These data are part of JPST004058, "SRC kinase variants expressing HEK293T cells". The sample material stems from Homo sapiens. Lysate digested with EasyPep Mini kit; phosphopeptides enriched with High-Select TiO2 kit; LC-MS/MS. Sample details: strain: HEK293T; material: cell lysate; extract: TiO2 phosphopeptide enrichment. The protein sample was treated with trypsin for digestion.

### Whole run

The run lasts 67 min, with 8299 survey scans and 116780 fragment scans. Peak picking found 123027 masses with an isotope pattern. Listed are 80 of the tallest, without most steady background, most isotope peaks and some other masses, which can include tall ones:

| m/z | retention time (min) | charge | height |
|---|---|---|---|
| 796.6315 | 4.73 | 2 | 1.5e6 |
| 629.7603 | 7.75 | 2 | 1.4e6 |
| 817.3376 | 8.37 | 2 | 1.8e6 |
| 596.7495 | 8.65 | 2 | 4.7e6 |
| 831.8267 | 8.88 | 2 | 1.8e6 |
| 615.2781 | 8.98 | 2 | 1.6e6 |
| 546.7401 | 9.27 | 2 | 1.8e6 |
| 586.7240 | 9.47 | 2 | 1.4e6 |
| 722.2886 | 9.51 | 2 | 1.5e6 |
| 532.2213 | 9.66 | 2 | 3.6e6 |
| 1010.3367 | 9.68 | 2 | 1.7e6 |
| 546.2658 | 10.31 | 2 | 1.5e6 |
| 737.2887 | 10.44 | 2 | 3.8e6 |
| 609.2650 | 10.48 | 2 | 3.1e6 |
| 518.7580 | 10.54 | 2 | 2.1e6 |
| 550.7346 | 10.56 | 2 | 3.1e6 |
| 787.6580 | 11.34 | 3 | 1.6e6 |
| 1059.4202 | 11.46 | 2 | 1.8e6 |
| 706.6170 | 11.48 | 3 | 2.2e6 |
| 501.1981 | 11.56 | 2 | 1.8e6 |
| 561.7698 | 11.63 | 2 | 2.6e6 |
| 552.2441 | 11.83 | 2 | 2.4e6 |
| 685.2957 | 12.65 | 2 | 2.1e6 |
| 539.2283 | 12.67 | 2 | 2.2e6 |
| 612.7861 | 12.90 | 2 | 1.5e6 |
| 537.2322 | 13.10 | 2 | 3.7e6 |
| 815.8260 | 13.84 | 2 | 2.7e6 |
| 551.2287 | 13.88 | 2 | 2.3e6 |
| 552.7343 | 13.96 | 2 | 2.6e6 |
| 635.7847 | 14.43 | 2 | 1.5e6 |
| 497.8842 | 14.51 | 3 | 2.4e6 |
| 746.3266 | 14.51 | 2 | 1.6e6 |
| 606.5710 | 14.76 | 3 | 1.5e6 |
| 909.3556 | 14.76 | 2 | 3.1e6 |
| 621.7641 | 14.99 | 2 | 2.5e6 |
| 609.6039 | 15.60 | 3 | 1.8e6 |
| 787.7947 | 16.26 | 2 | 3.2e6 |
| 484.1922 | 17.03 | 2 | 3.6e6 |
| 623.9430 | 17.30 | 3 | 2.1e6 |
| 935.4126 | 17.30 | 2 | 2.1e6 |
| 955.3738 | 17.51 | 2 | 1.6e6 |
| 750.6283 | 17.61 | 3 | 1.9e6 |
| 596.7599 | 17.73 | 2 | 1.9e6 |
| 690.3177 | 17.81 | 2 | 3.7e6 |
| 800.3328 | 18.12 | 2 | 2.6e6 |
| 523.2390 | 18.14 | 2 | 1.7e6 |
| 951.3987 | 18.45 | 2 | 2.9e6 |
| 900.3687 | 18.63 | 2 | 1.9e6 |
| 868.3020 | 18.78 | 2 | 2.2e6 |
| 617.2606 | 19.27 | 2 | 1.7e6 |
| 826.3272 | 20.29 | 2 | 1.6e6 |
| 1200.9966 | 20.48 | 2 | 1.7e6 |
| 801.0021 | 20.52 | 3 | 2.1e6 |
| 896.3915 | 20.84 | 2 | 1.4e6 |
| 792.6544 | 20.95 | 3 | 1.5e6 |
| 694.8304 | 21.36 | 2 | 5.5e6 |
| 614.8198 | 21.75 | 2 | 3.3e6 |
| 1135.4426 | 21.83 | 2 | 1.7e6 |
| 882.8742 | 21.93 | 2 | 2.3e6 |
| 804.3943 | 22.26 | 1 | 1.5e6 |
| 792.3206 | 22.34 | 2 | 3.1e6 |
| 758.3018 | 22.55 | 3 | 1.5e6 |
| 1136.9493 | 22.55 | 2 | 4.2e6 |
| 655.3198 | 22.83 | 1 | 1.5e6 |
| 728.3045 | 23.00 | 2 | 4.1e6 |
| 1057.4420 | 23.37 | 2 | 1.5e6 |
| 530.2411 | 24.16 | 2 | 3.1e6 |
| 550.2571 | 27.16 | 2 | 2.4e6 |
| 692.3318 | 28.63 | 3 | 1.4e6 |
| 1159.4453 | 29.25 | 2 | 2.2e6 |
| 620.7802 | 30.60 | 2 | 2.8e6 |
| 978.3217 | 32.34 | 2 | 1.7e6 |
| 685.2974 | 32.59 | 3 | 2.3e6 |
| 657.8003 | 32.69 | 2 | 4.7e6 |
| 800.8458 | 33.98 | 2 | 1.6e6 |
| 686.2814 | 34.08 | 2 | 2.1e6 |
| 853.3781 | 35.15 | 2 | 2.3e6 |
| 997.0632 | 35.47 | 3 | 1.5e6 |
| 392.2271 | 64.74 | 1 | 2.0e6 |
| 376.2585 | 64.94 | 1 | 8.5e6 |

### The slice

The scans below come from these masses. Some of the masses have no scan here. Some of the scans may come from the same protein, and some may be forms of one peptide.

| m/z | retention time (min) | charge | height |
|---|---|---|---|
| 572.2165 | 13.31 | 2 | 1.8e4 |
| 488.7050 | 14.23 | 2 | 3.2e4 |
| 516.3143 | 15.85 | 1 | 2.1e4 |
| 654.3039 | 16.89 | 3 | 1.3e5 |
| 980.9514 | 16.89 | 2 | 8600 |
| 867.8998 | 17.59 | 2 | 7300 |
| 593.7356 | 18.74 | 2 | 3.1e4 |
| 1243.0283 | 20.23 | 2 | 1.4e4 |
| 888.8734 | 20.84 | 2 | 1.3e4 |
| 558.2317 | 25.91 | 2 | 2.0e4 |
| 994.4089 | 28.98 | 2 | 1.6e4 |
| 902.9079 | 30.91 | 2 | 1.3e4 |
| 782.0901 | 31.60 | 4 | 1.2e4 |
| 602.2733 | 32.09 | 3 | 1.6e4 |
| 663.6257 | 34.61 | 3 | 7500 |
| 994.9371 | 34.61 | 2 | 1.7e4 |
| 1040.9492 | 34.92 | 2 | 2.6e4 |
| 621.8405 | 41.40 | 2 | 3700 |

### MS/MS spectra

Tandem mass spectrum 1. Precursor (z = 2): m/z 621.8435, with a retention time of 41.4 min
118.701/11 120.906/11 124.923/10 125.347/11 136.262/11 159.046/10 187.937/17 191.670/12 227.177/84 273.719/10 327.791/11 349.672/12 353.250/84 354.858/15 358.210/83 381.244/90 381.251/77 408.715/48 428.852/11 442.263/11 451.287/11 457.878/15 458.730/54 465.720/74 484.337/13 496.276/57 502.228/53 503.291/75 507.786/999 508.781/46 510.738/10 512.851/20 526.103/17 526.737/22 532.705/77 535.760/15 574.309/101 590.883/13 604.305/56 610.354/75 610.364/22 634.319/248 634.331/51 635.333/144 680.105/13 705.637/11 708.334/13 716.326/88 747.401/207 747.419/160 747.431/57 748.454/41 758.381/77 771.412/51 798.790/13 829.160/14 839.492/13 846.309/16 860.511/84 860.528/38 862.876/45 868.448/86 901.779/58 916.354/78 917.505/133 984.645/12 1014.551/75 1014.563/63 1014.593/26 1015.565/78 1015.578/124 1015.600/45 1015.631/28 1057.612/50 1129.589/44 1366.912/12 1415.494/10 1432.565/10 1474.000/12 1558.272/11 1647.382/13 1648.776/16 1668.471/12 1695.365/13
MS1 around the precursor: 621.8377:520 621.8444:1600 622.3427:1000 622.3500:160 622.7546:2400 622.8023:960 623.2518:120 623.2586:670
Rank 1: LDPGLIMEQVK
Certainty: 0.99
Source protein: Mitochondrial import inner membrane translocase subunit Tim13 (TIMM13, Q9Y5L4)
Peak annotations: 507.786 (y9++), 634.319 (y5+), 747.401 (y6+), 917.505 (y8+), 1015.565 (y9+ iso1), 381.251 (int(PGLI)), 503.291 (y4+), 1014.563 (y9+), 496.276 (b5+), 502.228 (int(IMEQ)), 1129.589 (y10+)

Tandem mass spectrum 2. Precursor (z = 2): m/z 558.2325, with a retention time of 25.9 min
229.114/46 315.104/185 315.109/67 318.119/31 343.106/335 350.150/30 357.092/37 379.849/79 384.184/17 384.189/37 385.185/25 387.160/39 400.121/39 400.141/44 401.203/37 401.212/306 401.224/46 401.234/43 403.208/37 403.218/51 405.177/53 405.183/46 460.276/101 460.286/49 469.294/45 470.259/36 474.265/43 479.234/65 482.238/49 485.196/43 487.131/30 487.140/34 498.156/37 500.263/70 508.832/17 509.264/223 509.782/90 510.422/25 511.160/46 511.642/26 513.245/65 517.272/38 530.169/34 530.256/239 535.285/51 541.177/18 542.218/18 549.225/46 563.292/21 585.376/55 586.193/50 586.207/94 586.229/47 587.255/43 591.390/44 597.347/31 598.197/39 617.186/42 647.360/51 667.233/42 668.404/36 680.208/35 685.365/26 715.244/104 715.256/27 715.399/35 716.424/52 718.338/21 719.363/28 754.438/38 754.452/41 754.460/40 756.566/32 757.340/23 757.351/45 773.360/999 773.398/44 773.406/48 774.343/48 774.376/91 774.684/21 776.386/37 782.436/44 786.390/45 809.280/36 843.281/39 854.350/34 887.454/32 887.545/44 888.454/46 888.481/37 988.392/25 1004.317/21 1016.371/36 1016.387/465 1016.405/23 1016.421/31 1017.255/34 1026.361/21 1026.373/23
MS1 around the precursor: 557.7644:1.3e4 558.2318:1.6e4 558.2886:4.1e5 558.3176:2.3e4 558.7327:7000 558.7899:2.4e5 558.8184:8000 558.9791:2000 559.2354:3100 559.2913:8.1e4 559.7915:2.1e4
Rank 1: VY(ph)GWEPER
Certainty: 0.99
Source protein: Katanin p80 WD40 repeat-containing subunit B1 (KATNB1, Q9BVA0)
Peak annotations: 773.360 (y6+), 1016.387 (y7+), 343.106 (b2+), 401.212 (y3+), 530.256 (y4+), 715.244 (b5+), 586.207 (b4+), 315.109 (a2+), 549.225 (parent-H2O++), 400.121 (b3+), 384.189 (y3-NH3+), 487.140 (int(Y(ph)GW))
Another precursor seems to contribute: VELQELNDR [z=2] - 470.259 (b4+), 517.272 (y4+), 774.376 (y6+), 887.454 (y7+)

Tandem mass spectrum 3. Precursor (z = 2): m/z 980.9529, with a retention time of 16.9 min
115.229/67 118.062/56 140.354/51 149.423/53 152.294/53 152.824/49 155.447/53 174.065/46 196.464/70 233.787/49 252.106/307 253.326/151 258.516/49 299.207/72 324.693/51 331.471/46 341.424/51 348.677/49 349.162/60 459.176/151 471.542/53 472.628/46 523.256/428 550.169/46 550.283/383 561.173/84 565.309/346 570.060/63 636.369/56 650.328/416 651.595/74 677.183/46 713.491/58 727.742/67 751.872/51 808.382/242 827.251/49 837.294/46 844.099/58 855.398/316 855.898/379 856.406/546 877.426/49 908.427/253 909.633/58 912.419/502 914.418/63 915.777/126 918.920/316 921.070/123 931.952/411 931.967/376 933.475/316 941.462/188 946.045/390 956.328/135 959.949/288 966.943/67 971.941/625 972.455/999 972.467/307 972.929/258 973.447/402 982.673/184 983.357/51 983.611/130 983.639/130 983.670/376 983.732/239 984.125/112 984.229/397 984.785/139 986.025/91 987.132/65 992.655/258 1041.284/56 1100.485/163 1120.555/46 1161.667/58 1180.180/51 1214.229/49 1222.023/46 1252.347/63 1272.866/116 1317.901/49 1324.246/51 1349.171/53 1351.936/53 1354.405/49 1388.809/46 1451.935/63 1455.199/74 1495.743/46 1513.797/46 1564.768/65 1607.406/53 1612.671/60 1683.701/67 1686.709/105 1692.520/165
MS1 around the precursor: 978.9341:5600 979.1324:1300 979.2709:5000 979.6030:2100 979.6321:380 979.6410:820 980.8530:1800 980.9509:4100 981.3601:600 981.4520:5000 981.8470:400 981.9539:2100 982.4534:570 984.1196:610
Rank 1: HNPTVTGHQEQTY(ph)LQK
Certainty: 0.85
Other possibilities: HNPTVTGHQEQT(ph)YLQK (confidence 0.05)
Too few site-determining ions to place the modification firmly.
Source protein: La-related protein 4 (LARP4, Q71RC2)
Peak annotations, assuming the first: 972.455 (parent-NH3++), 971.941 (parent-H2O++), 856.406 (y14++ iso2), 912.419 (y15++), 650.328 (b6+), 855.898 (y14++ iso1), 931.967 (parent-H3PO4++), 855.398 (y14++), 252.106 (b2+), 972.467 (b9+), 1100.485 (y8-NH3+), 1686.709 (b14+), 349.162 (b3+)

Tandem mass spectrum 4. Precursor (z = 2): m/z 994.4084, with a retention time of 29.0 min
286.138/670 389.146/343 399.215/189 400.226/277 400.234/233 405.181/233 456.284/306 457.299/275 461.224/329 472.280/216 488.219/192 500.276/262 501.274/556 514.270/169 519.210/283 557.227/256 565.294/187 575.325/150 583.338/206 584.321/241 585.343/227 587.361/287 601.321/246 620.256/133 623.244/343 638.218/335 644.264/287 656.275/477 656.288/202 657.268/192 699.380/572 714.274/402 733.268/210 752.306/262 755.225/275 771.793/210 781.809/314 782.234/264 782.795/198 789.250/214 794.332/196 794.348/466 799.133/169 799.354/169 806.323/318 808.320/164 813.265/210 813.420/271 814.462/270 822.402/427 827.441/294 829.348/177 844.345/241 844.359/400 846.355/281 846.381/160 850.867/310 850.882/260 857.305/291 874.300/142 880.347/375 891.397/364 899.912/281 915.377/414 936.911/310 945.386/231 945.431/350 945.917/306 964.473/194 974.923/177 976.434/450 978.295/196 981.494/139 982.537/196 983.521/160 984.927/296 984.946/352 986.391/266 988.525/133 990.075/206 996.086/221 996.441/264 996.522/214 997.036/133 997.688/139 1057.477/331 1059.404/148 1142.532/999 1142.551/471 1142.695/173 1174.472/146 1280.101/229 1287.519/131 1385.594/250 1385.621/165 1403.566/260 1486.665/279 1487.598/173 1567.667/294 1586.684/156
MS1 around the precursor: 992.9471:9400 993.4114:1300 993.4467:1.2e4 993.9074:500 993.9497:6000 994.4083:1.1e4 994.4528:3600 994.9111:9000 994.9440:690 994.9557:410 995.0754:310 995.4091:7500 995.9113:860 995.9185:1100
Rank 1: VC(cam)EVC(cam)S(ph)AYLGLHDNDR
Certainty: 0.70
Other possibilities: VC(cam)EVC(cam)SAY(ph)LGLHDNDR (confidence 0.15)
Too few site-determining ions to place the modification firmly.
Source protein: Putative RNA-binding protein Luc7-like 2 (LUC7L2, Q9Y383) (or a close relative)
Peak annotations, assuming the first: 656.275 (y5+), 945.431 (parent-H3PO4++), 389.146 (b3+), 461.224 (y8-H2O++), 519.210 (y4+), 1486.665 (b13-H3PO4+), 488.219 (b4+)

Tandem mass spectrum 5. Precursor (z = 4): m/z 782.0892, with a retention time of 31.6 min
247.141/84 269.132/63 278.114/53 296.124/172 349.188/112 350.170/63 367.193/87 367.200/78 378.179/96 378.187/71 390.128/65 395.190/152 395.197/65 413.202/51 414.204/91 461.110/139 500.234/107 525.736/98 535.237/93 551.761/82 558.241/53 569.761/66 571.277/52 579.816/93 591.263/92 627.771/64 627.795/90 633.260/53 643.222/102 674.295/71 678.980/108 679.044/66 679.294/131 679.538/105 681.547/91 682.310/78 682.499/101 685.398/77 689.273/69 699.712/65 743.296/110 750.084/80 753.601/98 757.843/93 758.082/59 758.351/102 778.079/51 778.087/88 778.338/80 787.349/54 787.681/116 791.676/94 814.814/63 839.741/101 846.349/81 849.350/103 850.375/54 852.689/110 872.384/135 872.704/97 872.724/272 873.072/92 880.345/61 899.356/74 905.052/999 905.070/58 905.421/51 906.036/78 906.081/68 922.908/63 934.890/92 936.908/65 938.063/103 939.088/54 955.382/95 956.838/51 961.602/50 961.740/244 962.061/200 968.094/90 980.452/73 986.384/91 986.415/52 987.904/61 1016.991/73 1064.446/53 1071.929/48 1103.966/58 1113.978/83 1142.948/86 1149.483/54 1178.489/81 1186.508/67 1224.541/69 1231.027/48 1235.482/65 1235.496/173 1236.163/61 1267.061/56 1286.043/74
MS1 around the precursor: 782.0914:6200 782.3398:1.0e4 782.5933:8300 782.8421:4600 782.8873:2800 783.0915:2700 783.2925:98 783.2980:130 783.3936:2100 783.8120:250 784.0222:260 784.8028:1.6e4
Rank 1: EPSVPASC(cam)AVSATYERS(ph)PS(ph)PAHLPDDPK
Certainty: 0.35
Other possibilities: EPSVPASC(cam)AVSATY(ph)ERSPS(ph)PAHLPDDPK (confidence 0.25); EPSVPASC(cam)AVSATY(ph)ERS(ph)PSPAHLPDDPK (confidence 0.20)
Too few site-determining ions to place the modification firmly.
Source protein: La-related protein 4B (LARP4B, Q92615), if the peptide is right
Peak annotations, assuming the first: 905.052 (y24+++), 296.124 (b3-H2O+), 395.190 (b4-H2O+), 938.063 (y25+++), 872.704 (y23+++), 934.890 (y15++), 1113.978 (y19++), 980.452 (b10-H2O+), 569.761 (y10-H2O++), 936.908 (b17++), 1103.966 (b21-H3PO4++), 1149.483 (y20++), 1064.446 (y18++), 571.277 (y5+), 413.202 (b4+)

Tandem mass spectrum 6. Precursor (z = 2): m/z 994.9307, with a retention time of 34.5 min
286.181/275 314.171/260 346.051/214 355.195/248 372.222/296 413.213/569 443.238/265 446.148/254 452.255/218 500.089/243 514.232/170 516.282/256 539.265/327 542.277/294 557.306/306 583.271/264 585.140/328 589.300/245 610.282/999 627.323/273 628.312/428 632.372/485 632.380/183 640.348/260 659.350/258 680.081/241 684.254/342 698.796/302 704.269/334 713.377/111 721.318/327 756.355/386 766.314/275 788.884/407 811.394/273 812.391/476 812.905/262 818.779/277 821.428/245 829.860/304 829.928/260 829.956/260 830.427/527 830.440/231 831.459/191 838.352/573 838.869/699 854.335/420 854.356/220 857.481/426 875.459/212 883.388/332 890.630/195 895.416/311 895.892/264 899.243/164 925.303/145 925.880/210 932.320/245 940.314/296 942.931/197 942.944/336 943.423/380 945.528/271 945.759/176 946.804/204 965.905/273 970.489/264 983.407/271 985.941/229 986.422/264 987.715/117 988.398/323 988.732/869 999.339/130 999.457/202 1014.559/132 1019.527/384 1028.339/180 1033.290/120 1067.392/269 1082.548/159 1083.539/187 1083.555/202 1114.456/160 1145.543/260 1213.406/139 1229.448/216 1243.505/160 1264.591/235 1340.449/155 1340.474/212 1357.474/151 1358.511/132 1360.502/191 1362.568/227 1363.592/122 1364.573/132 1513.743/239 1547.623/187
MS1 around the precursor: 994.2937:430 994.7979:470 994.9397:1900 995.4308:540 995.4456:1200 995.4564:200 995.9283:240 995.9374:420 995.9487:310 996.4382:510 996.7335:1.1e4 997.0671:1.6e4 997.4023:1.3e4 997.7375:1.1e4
Rank 1: AEIQNAEDY(ph)NEIFQPK
Certainty: 0.90
Source protein: Katanin p80 WD40 repeat-containing subunit B1 (KATNB1, Q9BVA0)
Peak annotations: 610.282 (b6-NH3+), 838.352 (y13++), 756.355 (b7+), 372.222 (y3+), 286.181 (a3+), 986.422 (parent-NH3++), 314.171 (b3+), 355.195 (y3-NH3+), 985.941 (parent-H2O++), 1362.568 (y10+), 854.356 (b8-NH3+), 875.459 (y7+), 1340.474 (b11-NH3+), 1547.623 (y12+), 632.380 (y5+), 1357.474 (b11+)

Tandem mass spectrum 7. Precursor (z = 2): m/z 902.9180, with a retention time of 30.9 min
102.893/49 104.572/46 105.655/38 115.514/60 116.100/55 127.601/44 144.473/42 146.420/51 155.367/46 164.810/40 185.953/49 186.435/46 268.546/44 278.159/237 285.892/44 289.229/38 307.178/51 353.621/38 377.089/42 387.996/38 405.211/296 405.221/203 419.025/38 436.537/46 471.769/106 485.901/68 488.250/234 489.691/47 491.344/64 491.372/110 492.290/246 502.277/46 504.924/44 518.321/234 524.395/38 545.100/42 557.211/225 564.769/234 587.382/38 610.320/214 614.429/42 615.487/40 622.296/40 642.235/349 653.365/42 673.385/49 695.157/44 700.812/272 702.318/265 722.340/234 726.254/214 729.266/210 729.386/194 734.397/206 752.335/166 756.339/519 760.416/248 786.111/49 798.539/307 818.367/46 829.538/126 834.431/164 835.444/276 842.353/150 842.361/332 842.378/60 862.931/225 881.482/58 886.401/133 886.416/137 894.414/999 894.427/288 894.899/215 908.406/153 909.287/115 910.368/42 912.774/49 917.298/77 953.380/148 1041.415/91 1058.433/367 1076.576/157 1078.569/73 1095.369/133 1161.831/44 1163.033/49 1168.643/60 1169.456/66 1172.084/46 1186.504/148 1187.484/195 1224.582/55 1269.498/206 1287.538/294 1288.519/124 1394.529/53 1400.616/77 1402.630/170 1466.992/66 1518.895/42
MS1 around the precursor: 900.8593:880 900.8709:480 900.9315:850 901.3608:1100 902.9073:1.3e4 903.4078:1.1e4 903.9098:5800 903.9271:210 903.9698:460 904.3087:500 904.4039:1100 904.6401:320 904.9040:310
Rank 1: YLQLTQSELSSY(ph)HR
Certainty: 0.99
Source protein: Tetratricopeptide repeat protein 9C (TTC9C, Q8N5M4)
Peak annotations: 894.414 (parent-NH3++), 756.339 (y12-NH3++), 1058.433 (y8+), 642.235 (y4+), 405.211 (b3+), 1287.538 (y10+), 700.812 (y11++), 729.266 (y5+), 729.386 (b6-H2O+), 834.431 (b7+), 1076.576 (b9+), 842.353 (y6+), 953.380 (y7-H2O+), 1186.504 (y9+), 1041.415 (y8-NH3+), 1400.616 (y11+), 1169.456 (y9-NH3+)

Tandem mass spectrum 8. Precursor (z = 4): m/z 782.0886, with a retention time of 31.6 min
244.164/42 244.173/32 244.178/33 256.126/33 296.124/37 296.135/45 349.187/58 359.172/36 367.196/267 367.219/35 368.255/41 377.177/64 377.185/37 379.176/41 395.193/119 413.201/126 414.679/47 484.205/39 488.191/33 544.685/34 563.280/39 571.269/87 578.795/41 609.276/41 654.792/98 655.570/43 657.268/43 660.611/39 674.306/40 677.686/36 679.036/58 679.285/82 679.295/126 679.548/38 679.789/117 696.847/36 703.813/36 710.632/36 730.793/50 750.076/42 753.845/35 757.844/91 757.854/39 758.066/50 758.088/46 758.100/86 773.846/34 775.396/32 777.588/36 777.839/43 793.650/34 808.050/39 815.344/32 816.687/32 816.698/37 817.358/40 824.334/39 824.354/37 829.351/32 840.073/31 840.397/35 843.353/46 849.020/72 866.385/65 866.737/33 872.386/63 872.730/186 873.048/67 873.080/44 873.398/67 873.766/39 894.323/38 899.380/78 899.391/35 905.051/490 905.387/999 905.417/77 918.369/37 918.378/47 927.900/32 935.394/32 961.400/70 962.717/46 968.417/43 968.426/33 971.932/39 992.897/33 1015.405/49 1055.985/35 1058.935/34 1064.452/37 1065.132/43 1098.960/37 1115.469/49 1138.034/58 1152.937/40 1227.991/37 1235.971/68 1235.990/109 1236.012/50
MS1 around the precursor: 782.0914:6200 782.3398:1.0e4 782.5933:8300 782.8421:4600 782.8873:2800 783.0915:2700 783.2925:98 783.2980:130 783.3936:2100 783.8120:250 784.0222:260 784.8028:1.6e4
Rank 1: EPSVPASC(cam)AVSATYERS(ph)PS(ph)PAHLPDDPK
Certainty: 0.35
Other possibilities: EPSVPASC(cam)AVSATY(ph)ERSPS(ph)PAHLPDDPK (confidence 0.20); EPSVPASC(cam)AVSATY(ph)ERS(ph)PSPAHLPDDPK (confidence 0.15)
Too few site-determining ions to place the modification firmly.
Source protein: La-related protein 4B (LARP4B, Q92615), if the peptide is right
Peak annotations, assuming the first: 905.387 (y24+++ iso1), 905.051 (y24+++), 413.201 (b4+), 395.193 (b4-H2O+), 571.269 (y5+), 849.020 (y22+++), 961.400 (b26+++), 657.268 (y16+++), 777.839 (parent-NH3++++), 244.164 (y2+), 971.932 (y17-H3PO4++), 563.280 (b6-H2O+), 296.124 (b3-H2O+), 1064.452 (y18++), 777.588 (parent-H2O++++), 899.391 (b9+), 927.900 (b17-H2O++)

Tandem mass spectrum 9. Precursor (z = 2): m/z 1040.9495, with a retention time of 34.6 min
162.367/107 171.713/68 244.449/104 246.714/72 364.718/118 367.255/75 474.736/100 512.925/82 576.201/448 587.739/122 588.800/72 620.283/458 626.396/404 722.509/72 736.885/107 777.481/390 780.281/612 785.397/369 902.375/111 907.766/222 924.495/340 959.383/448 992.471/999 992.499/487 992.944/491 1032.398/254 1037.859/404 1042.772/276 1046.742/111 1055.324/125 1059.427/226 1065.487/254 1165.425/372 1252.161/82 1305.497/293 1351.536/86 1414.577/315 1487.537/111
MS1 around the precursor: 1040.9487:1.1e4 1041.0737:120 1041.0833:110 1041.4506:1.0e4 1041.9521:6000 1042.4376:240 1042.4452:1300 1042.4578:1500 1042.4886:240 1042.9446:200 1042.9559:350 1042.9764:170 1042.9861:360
Rank 1: unidentified

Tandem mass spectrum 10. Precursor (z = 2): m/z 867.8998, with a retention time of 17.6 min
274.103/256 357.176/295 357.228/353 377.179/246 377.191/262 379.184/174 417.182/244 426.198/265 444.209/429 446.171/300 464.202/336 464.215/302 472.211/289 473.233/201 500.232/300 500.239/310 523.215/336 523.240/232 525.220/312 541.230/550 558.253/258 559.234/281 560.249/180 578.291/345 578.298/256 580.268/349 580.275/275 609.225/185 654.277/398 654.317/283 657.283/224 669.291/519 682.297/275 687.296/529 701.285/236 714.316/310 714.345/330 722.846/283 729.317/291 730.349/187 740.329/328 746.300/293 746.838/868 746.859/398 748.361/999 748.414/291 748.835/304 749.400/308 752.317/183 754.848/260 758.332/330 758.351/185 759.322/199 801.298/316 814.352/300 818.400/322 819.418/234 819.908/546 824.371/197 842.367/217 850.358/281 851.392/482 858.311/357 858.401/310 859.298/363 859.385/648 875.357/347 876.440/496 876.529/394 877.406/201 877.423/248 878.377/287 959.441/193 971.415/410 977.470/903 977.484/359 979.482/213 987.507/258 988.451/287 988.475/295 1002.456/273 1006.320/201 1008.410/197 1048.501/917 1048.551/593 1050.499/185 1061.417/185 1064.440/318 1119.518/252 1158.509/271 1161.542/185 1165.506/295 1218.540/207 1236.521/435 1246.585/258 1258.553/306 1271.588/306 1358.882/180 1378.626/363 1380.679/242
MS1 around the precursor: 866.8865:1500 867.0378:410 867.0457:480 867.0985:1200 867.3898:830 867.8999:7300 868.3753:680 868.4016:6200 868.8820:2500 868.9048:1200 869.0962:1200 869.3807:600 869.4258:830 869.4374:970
Rank 1: EINSDQATQGNISSDR
Certainty: 0.99
Source protein: Sister chromatid cohesion protein PDS5 homolog A (PDS5A, Q29RF7)
Peak annotations: 748.361 (y7+), 1048.501 (y10+), 977.470 (y9+), 746.838 (y14++), 859.385 (b8+), 541.230 (b5-H2O+), 687.296 (b6+), 669.291 (b6-H2O+), 444.209 (b4+), 1378.626 (y13+), 580.268 (y11-NH3++), 758.332 (b7+), 740.329 (b7-H2O+), 858.401 (y8-H2O+), 1271.588 (b12+), 464.215 (y4+), 357.176 (b3+), 559.234 (b5+), 1158.509 (b11+), 426.198 (b4-H2O+), 377.179 (y3+), 842.367 (b8-NH3+), 730.349 (y7-H2O+)

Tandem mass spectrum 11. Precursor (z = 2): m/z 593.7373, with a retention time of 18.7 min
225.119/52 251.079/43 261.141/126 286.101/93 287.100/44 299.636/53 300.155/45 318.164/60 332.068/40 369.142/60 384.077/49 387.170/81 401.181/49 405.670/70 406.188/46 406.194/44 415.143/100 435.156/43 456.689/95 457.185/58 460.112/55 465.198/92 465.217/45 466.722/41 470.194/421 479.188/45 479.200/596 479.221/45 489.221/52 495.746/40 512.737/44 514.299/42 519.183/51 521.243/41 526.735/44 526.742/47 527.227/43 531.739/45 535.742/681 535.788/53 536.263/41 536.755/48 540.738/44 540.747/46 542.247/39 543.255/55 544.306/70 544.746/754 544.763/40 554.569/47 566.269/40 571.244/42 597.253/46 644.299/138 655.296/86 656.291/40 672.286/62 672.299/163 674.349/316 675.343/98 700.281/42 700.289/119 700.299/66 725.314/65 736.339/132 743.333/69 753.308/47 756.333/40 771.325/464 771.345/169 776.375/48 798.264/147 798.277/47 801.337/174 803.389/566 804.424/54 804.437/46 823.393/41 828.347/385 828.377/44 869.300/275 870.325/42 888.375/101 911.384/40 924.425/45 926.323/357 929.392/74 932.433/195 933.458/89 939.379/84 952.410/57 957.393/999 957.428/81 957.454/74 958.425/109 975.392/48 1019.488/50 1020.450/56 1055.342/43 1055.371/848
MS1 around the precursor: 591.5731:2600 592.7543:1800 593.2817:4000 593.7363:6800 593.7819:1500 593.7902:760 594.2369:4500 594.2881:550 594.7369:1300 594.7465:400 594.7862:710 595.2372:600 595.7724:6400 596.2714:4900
Rank 1: SS(ph)EEREAGEI
Certainty: 0.60
Other possibilities: S(ph)SEEREAGEI (confidence 0.40)
Too few site-determining ions to place the modification firmly.
Source protein: Putative RNA-binding protein Luc7-like 2 (LUC7L2, Q9Y383)
Peak annotations, assuming the first: 957.393 (b9-H3PO4+), 1055.371 (b9+), 544.746 (parent-H3PO4++), 479.200 (b9-H3PO4++), 803.389 (y7+), 771.325 (b7-H3PO4+), 828.347 (b8-H3PO4+), 926.323 (b8+), 674.349 (y6+), 869.300 (b7+), 932.433 (y8+), 798.264 (b6+), 261.141 (y2+), 700.289 (b6-H3PO4+), 415.143 (b4-H3PO4+), 286.101 (b3-H3PO4+), 318.164 (y3+), 519.183 (b9-H2O++), 384.077 (b3+), 300.155 (y3-H2O+), 435.156 (b7++), 571.244 (b5-H3PO4+), 466.722 (y8++)

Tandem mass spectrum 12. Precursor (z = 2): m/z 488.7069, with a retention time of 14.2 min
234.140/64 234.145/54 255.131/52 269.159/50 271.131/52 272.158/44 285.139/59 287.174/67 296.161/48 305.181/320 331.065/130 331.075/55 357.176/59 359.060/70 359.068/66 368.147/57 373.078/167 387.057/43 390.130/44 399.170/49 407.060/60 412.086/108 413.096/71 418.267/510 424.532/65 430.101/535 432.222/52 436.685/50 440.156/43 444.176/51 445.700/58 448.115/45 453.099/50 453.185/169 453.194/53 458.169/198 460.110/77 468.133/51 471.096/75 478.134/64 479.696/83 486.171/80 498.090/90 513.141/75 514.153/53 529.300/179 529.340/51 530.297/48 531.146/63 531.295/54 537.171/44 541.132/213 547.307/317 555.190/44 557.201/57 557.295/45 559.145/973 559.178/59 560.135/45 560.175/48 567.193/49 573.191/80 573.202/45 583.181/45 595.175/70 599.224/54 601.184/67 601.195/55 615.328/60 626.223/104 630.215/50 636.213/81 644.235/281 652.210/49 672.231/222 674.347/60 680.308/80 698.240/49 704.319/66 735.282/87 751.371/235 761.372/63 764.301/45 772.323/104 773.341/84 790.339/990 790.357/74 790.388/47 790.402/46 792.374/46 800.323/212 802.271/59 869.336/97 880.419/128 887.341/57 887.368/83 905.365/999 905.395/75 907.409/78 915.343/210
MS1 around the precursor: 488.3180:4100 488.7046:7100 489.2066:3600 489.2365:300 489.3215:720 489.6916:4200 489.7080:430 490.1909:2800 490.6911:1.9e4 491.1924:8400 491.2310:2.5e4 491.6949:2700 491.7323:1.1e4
Rank 1: ADY(ph)EIASK
Certainty: 0.99
Source protein: Putative RNA-binding protein Luc7-like 2 (LUC7L2, Q9Y383) (or a close relative)
Peak annotations: 905.365 (y7+), 790.339 (y6+), 559.145 (b4+), 430.101 (b3+), 418.267 (y4+), 305.181 (y3+), 547.307 (y5+), 644.235 (a5+), 672.231 (b5+), 541.132 (b4-H2O+), 529.300 (y5-H2O+), 453.185 (y7++), 373.078 (int(Y(ph)E)), 412.086 (b3-H2O+), 772.323 (y6-H2O+), 479.696 (parent-H2O++), 287.174 (y3-H2O+), 531.146 (a4+), 557.201 (int(Y(ph)EIA)), 601.195 (int(DY(ph)EI)), 234.145 (y2+), 444.176 (y7-H2O++), 272.158 (int(IAS))

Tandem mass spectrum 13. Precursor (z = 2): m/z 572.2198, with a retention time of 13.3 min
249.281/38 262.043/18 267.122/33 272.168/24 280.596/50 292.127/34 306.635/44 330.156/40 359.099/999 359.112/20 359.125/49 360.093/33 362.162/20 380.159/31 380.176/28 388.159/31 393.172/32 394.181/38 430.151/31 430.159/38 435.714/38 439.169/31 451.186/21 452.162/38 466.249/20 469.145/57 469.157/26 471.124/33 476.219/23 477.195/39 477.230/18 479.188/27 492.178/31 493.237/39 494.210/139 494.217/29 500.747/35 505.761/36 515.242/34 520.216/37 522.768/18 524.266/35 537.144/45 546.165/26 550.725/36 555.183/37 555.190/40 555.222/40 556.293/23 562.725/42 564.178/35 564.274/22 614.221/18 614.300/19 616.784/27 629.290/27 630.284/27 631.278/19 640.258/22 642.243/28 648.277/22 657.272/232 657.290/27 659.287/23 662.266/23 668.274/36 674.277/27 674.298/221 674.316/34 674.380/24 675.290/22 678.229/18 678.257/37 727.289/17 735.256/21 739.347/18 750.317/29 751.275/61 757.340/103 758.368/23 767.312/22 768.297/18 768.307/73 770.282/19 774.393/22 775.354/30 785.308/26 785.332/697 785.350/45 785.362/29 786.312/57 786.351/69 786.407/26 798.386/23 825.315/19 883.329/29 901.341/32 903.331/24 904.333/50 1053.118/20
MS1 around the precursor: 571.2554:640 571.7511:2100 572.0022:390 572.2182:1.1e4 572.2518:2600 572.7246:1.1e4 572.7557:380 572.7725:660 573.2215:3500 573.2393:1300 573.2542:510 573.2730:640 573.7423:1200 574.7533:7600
Rank 1: no peptide assigned

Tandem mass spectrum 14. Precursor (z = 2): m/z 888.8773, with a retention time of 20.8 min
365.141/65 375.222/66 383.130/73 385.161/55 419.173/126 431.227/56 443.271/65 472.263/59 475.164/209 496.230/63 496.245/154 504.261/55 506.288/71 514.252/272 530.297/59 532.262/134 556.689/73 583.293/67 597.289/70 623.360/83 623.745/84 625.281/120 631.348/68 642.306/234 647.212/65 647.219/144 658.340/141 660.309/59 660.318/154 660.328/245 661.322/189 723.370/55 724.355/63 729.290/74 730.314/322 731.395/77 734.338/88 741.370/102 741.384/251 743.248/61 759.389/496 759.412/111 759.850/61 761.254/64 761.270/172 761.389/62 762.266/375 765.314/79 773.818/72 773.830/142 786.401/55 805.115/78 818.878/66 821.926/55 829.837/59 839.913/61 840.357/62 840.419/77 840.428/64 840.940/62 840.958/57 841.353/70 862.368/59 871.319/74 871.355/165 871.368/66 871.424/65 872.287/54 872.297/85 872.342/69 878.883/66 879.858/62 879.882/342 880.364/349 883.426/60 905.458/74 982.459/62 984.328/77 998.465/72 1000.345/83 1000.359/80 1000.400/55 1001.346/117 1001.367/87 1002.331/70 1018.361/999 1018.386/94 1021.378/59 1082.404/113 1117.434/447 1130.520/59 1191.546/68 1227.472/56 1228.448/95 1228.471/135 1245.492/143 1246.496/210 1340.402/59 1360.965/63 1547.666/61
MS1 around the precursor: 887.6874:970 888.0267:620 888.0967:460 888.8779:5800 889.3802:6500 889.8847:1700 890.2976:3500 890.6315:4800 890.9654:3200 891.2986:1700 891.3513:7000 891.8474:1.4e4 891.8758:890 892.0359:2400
Rank 1: ETSTLQVEQNGDY(ph)GR
Certainty: 0.99
Source protein: La-related protein 4 (LARP4, Q71RC2)
Peak annotations: 1018.361 (y8+), 759.389 (b7+), 1117.434 (y9+), 880.364 (parent-NH3++), 879.882 (parent-H2O++), 730.314 (y12++), 514.252 (b5-H2O+), 741.384 (b7-H2O+), 642.306 (b6-H2O+), 1246.496 (y10+ iso1), 475.164 (y3+), 660.318 (b6+), 647.219 (y5+), 1245.492 (y10+), 773.830 (y13++), 1228.471 (y10-NH3+), 532.262 (b5+), 419.173 (b4+), 1001.346 (y8-NH3+), 1001.367 (y8-H2O+ iso1), 872.297 (y7-NH3+), 1000.359 (y8-H2O+), 765.314 (y13-NH3++), 731.395 (a7+), 871.319 (y7-H2O+), 998.465 (b9-H2O+), 761.254 (y6+), 743.248 (y6-H2O+), 1130.520 (b10+), 1227.472 (y10-H2O+)

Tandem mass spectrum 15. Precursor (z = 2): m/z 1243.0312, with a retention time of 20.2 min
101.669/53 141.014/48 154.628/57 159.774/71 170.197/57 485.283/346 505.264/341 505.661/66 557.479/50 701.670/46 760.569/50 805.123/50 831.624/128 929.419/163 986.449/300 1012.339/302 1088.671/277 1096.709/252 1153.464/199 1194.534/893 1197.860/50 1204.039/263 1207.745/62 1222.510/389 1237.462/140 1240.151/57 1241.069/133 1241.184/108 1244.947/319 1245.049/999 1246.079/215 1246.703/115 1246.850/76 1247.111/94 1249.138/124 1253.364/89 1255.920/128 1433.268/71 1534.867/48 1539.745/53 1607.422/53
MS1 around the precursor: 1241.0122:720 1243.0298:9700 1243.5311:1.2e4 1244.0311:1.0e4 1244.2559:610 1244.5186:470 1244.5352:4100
Rank 1: SREQSSEAAETGVS(ph)ENEENPVR
Certainty: 0.25
Other possibilities: S(ph)REQSSEAAETGVSENEENPVR (confidence 0.15); SREQSS(ph)EAAETGVSENEENPVR (confidence 0.05); SREQS(ph)SEAAETGVSENEENPVR (confidence 0.05)
Too few site-determining ions to place the modification firmly.
Source protein: Sister chromatid cohesion protein PDS5 homolog A (PDS5A, Q29RF7), if the peptide is right
Peak annotations, assuming the first: 485.283 (y4+), 986.449 (y8+), 1153.464 (y9+)

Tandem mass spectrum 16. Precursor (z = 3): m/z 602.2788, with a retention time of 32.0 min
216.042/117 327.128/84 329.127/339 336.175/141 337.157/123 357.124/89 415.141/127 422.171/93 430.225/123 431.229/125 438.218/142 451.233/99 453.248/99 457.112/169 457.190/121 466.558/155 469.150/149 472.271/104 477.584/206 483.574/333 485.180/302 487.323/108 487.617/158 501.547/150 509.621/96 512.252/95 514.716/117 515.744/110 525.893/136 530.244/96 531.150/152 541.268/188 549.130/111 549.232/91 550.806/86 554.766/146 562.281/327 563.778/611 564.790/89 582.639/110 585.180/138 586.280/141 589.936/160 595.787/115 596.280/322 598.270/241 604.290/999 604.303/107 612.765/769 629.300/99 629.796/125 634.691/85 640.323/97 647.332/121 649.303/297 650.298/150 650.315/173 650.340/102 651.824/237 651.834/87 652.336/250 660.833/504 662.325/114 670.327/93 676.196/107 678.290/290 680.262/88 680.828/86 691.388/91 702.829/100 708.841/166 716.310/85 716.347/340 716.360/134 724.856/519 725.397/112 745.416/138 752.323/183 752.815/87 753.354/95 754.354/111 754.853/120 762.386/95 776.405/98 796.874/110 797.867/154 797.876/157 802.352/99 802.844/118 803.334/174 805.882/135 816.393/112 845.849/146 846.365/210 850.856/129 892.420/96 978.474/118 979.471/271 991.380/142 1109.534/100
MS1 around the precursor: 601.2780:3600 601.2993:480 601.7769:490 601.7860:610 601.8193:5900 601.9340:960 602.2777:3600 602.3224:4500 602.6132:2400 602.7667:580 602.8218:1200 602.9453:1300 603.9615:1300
Rank 1: Y(ph)LQLTQSELSSYHR
Certainty: 0.99
Source protein: Tetratricopeptide repeat protein 9C (TTC9C, Q8N5M4)
Peak annotations: 604.290 (y10++), 724.856 (y12++), 660.833 (y11++), 716.347 (y12-NH3++), 329.127 (a2+), 483.574 (y12+++), 562.281 (y4+), 596.280 (parent-H2O+++), 485.180 (b3+), 649.303 (y5+), 598.270 (b4+), 651.824 (y11-H2O++), 457.190 (a3+), 978.474 (y8+), 216.042 (a1+), 595.787 (y10-NH3++), 762.386 (y6+), 357.124 (b2+)

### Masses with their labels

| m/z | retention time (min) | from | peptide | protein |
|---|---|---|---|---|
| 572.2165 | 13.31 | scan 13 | unknown | - |
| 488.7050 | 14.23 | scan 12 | ADY(ph)EIASK | LUC7L2 (or a close relative) |
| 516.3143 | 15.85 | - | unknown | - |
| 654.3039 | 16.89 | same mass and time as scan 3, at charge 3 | HNPTVTGHQEQTY(ph)LQK (site uncertain) | LARP4 |
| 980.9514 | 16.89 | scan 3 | HNPTVTGHQEQTY(ph)LQK (site uncertain) | LARP4 |
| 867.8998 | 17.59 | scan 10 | EINSDQATQGNISSDR | PDS5A |
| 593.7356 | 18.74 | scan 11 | SS(ph)EEREAGEI (site uncertain) | LUC7L2 |
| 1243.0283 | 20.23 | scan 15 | SREQSSEAAETGVS(ph)ENEENPVR (only a guess) | PDS5A, if the peptide is right |
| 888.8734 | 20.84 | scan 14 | ETSTLQVEQNGDY(ph)GR | LARP4 |
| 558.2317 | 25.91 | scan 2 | VY(ph)GWEPER | KATNB1 |
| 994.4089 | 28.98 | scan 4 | VC(cam)EVC(cam)S(ph)AYLGLHDNDR (site uncertain) | LUC7L2 (or a close relative) |
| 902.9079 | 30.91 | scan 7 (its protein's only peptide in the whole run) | YLQLTQSELSSY(ph)HR | TTC9C (rests on one peptide) |
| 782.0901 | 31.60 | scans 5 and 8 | EPSVPASC(cam)AVSATYERS(ph)PS(ph)PAHLPDDPK (only a guess) | LARP4B, if the peptide is right |
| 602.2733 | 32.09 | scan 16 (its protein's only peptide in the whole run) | Y(ph)LQLTQSELSSYHR | TTC9C (rests on one peptide) |
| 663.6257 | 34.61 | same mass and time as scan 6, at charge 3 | AEIQNAEDY(ph)NEIFQPK | KATNB1 |
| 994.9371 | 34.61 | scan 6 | AEIQNAEDY(ph)NEIFQPK | KATNB1 |
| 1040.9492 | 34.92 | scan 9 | unknown | - |
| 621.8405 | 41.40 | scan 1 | LDPGLIMEQVK | TIMM13 |

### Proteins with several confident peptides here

- Scans 2 and 6: 2 peptides of Katanin p80 WD40 repeat-containing subunit B1 (KATNB1, Q9BVA0). These scans cover residues 256-263 and 374-389 of its 655 residues.
- Scans 3 and 14: 2 peptides of La-related protein 4 (LARP4, Q71RC2). These scans cover residues 413-443 of its 724 residues.
- Scans 4, 11 and 12: 3 peptides of Putative RNA-binding protein Luc7-like 2 (LUC7L2, Q9Y383). These scans cover residues 69-76, 189-204 and 383-392 of its 392 residues. 2 of the peptides could also come from a close relative.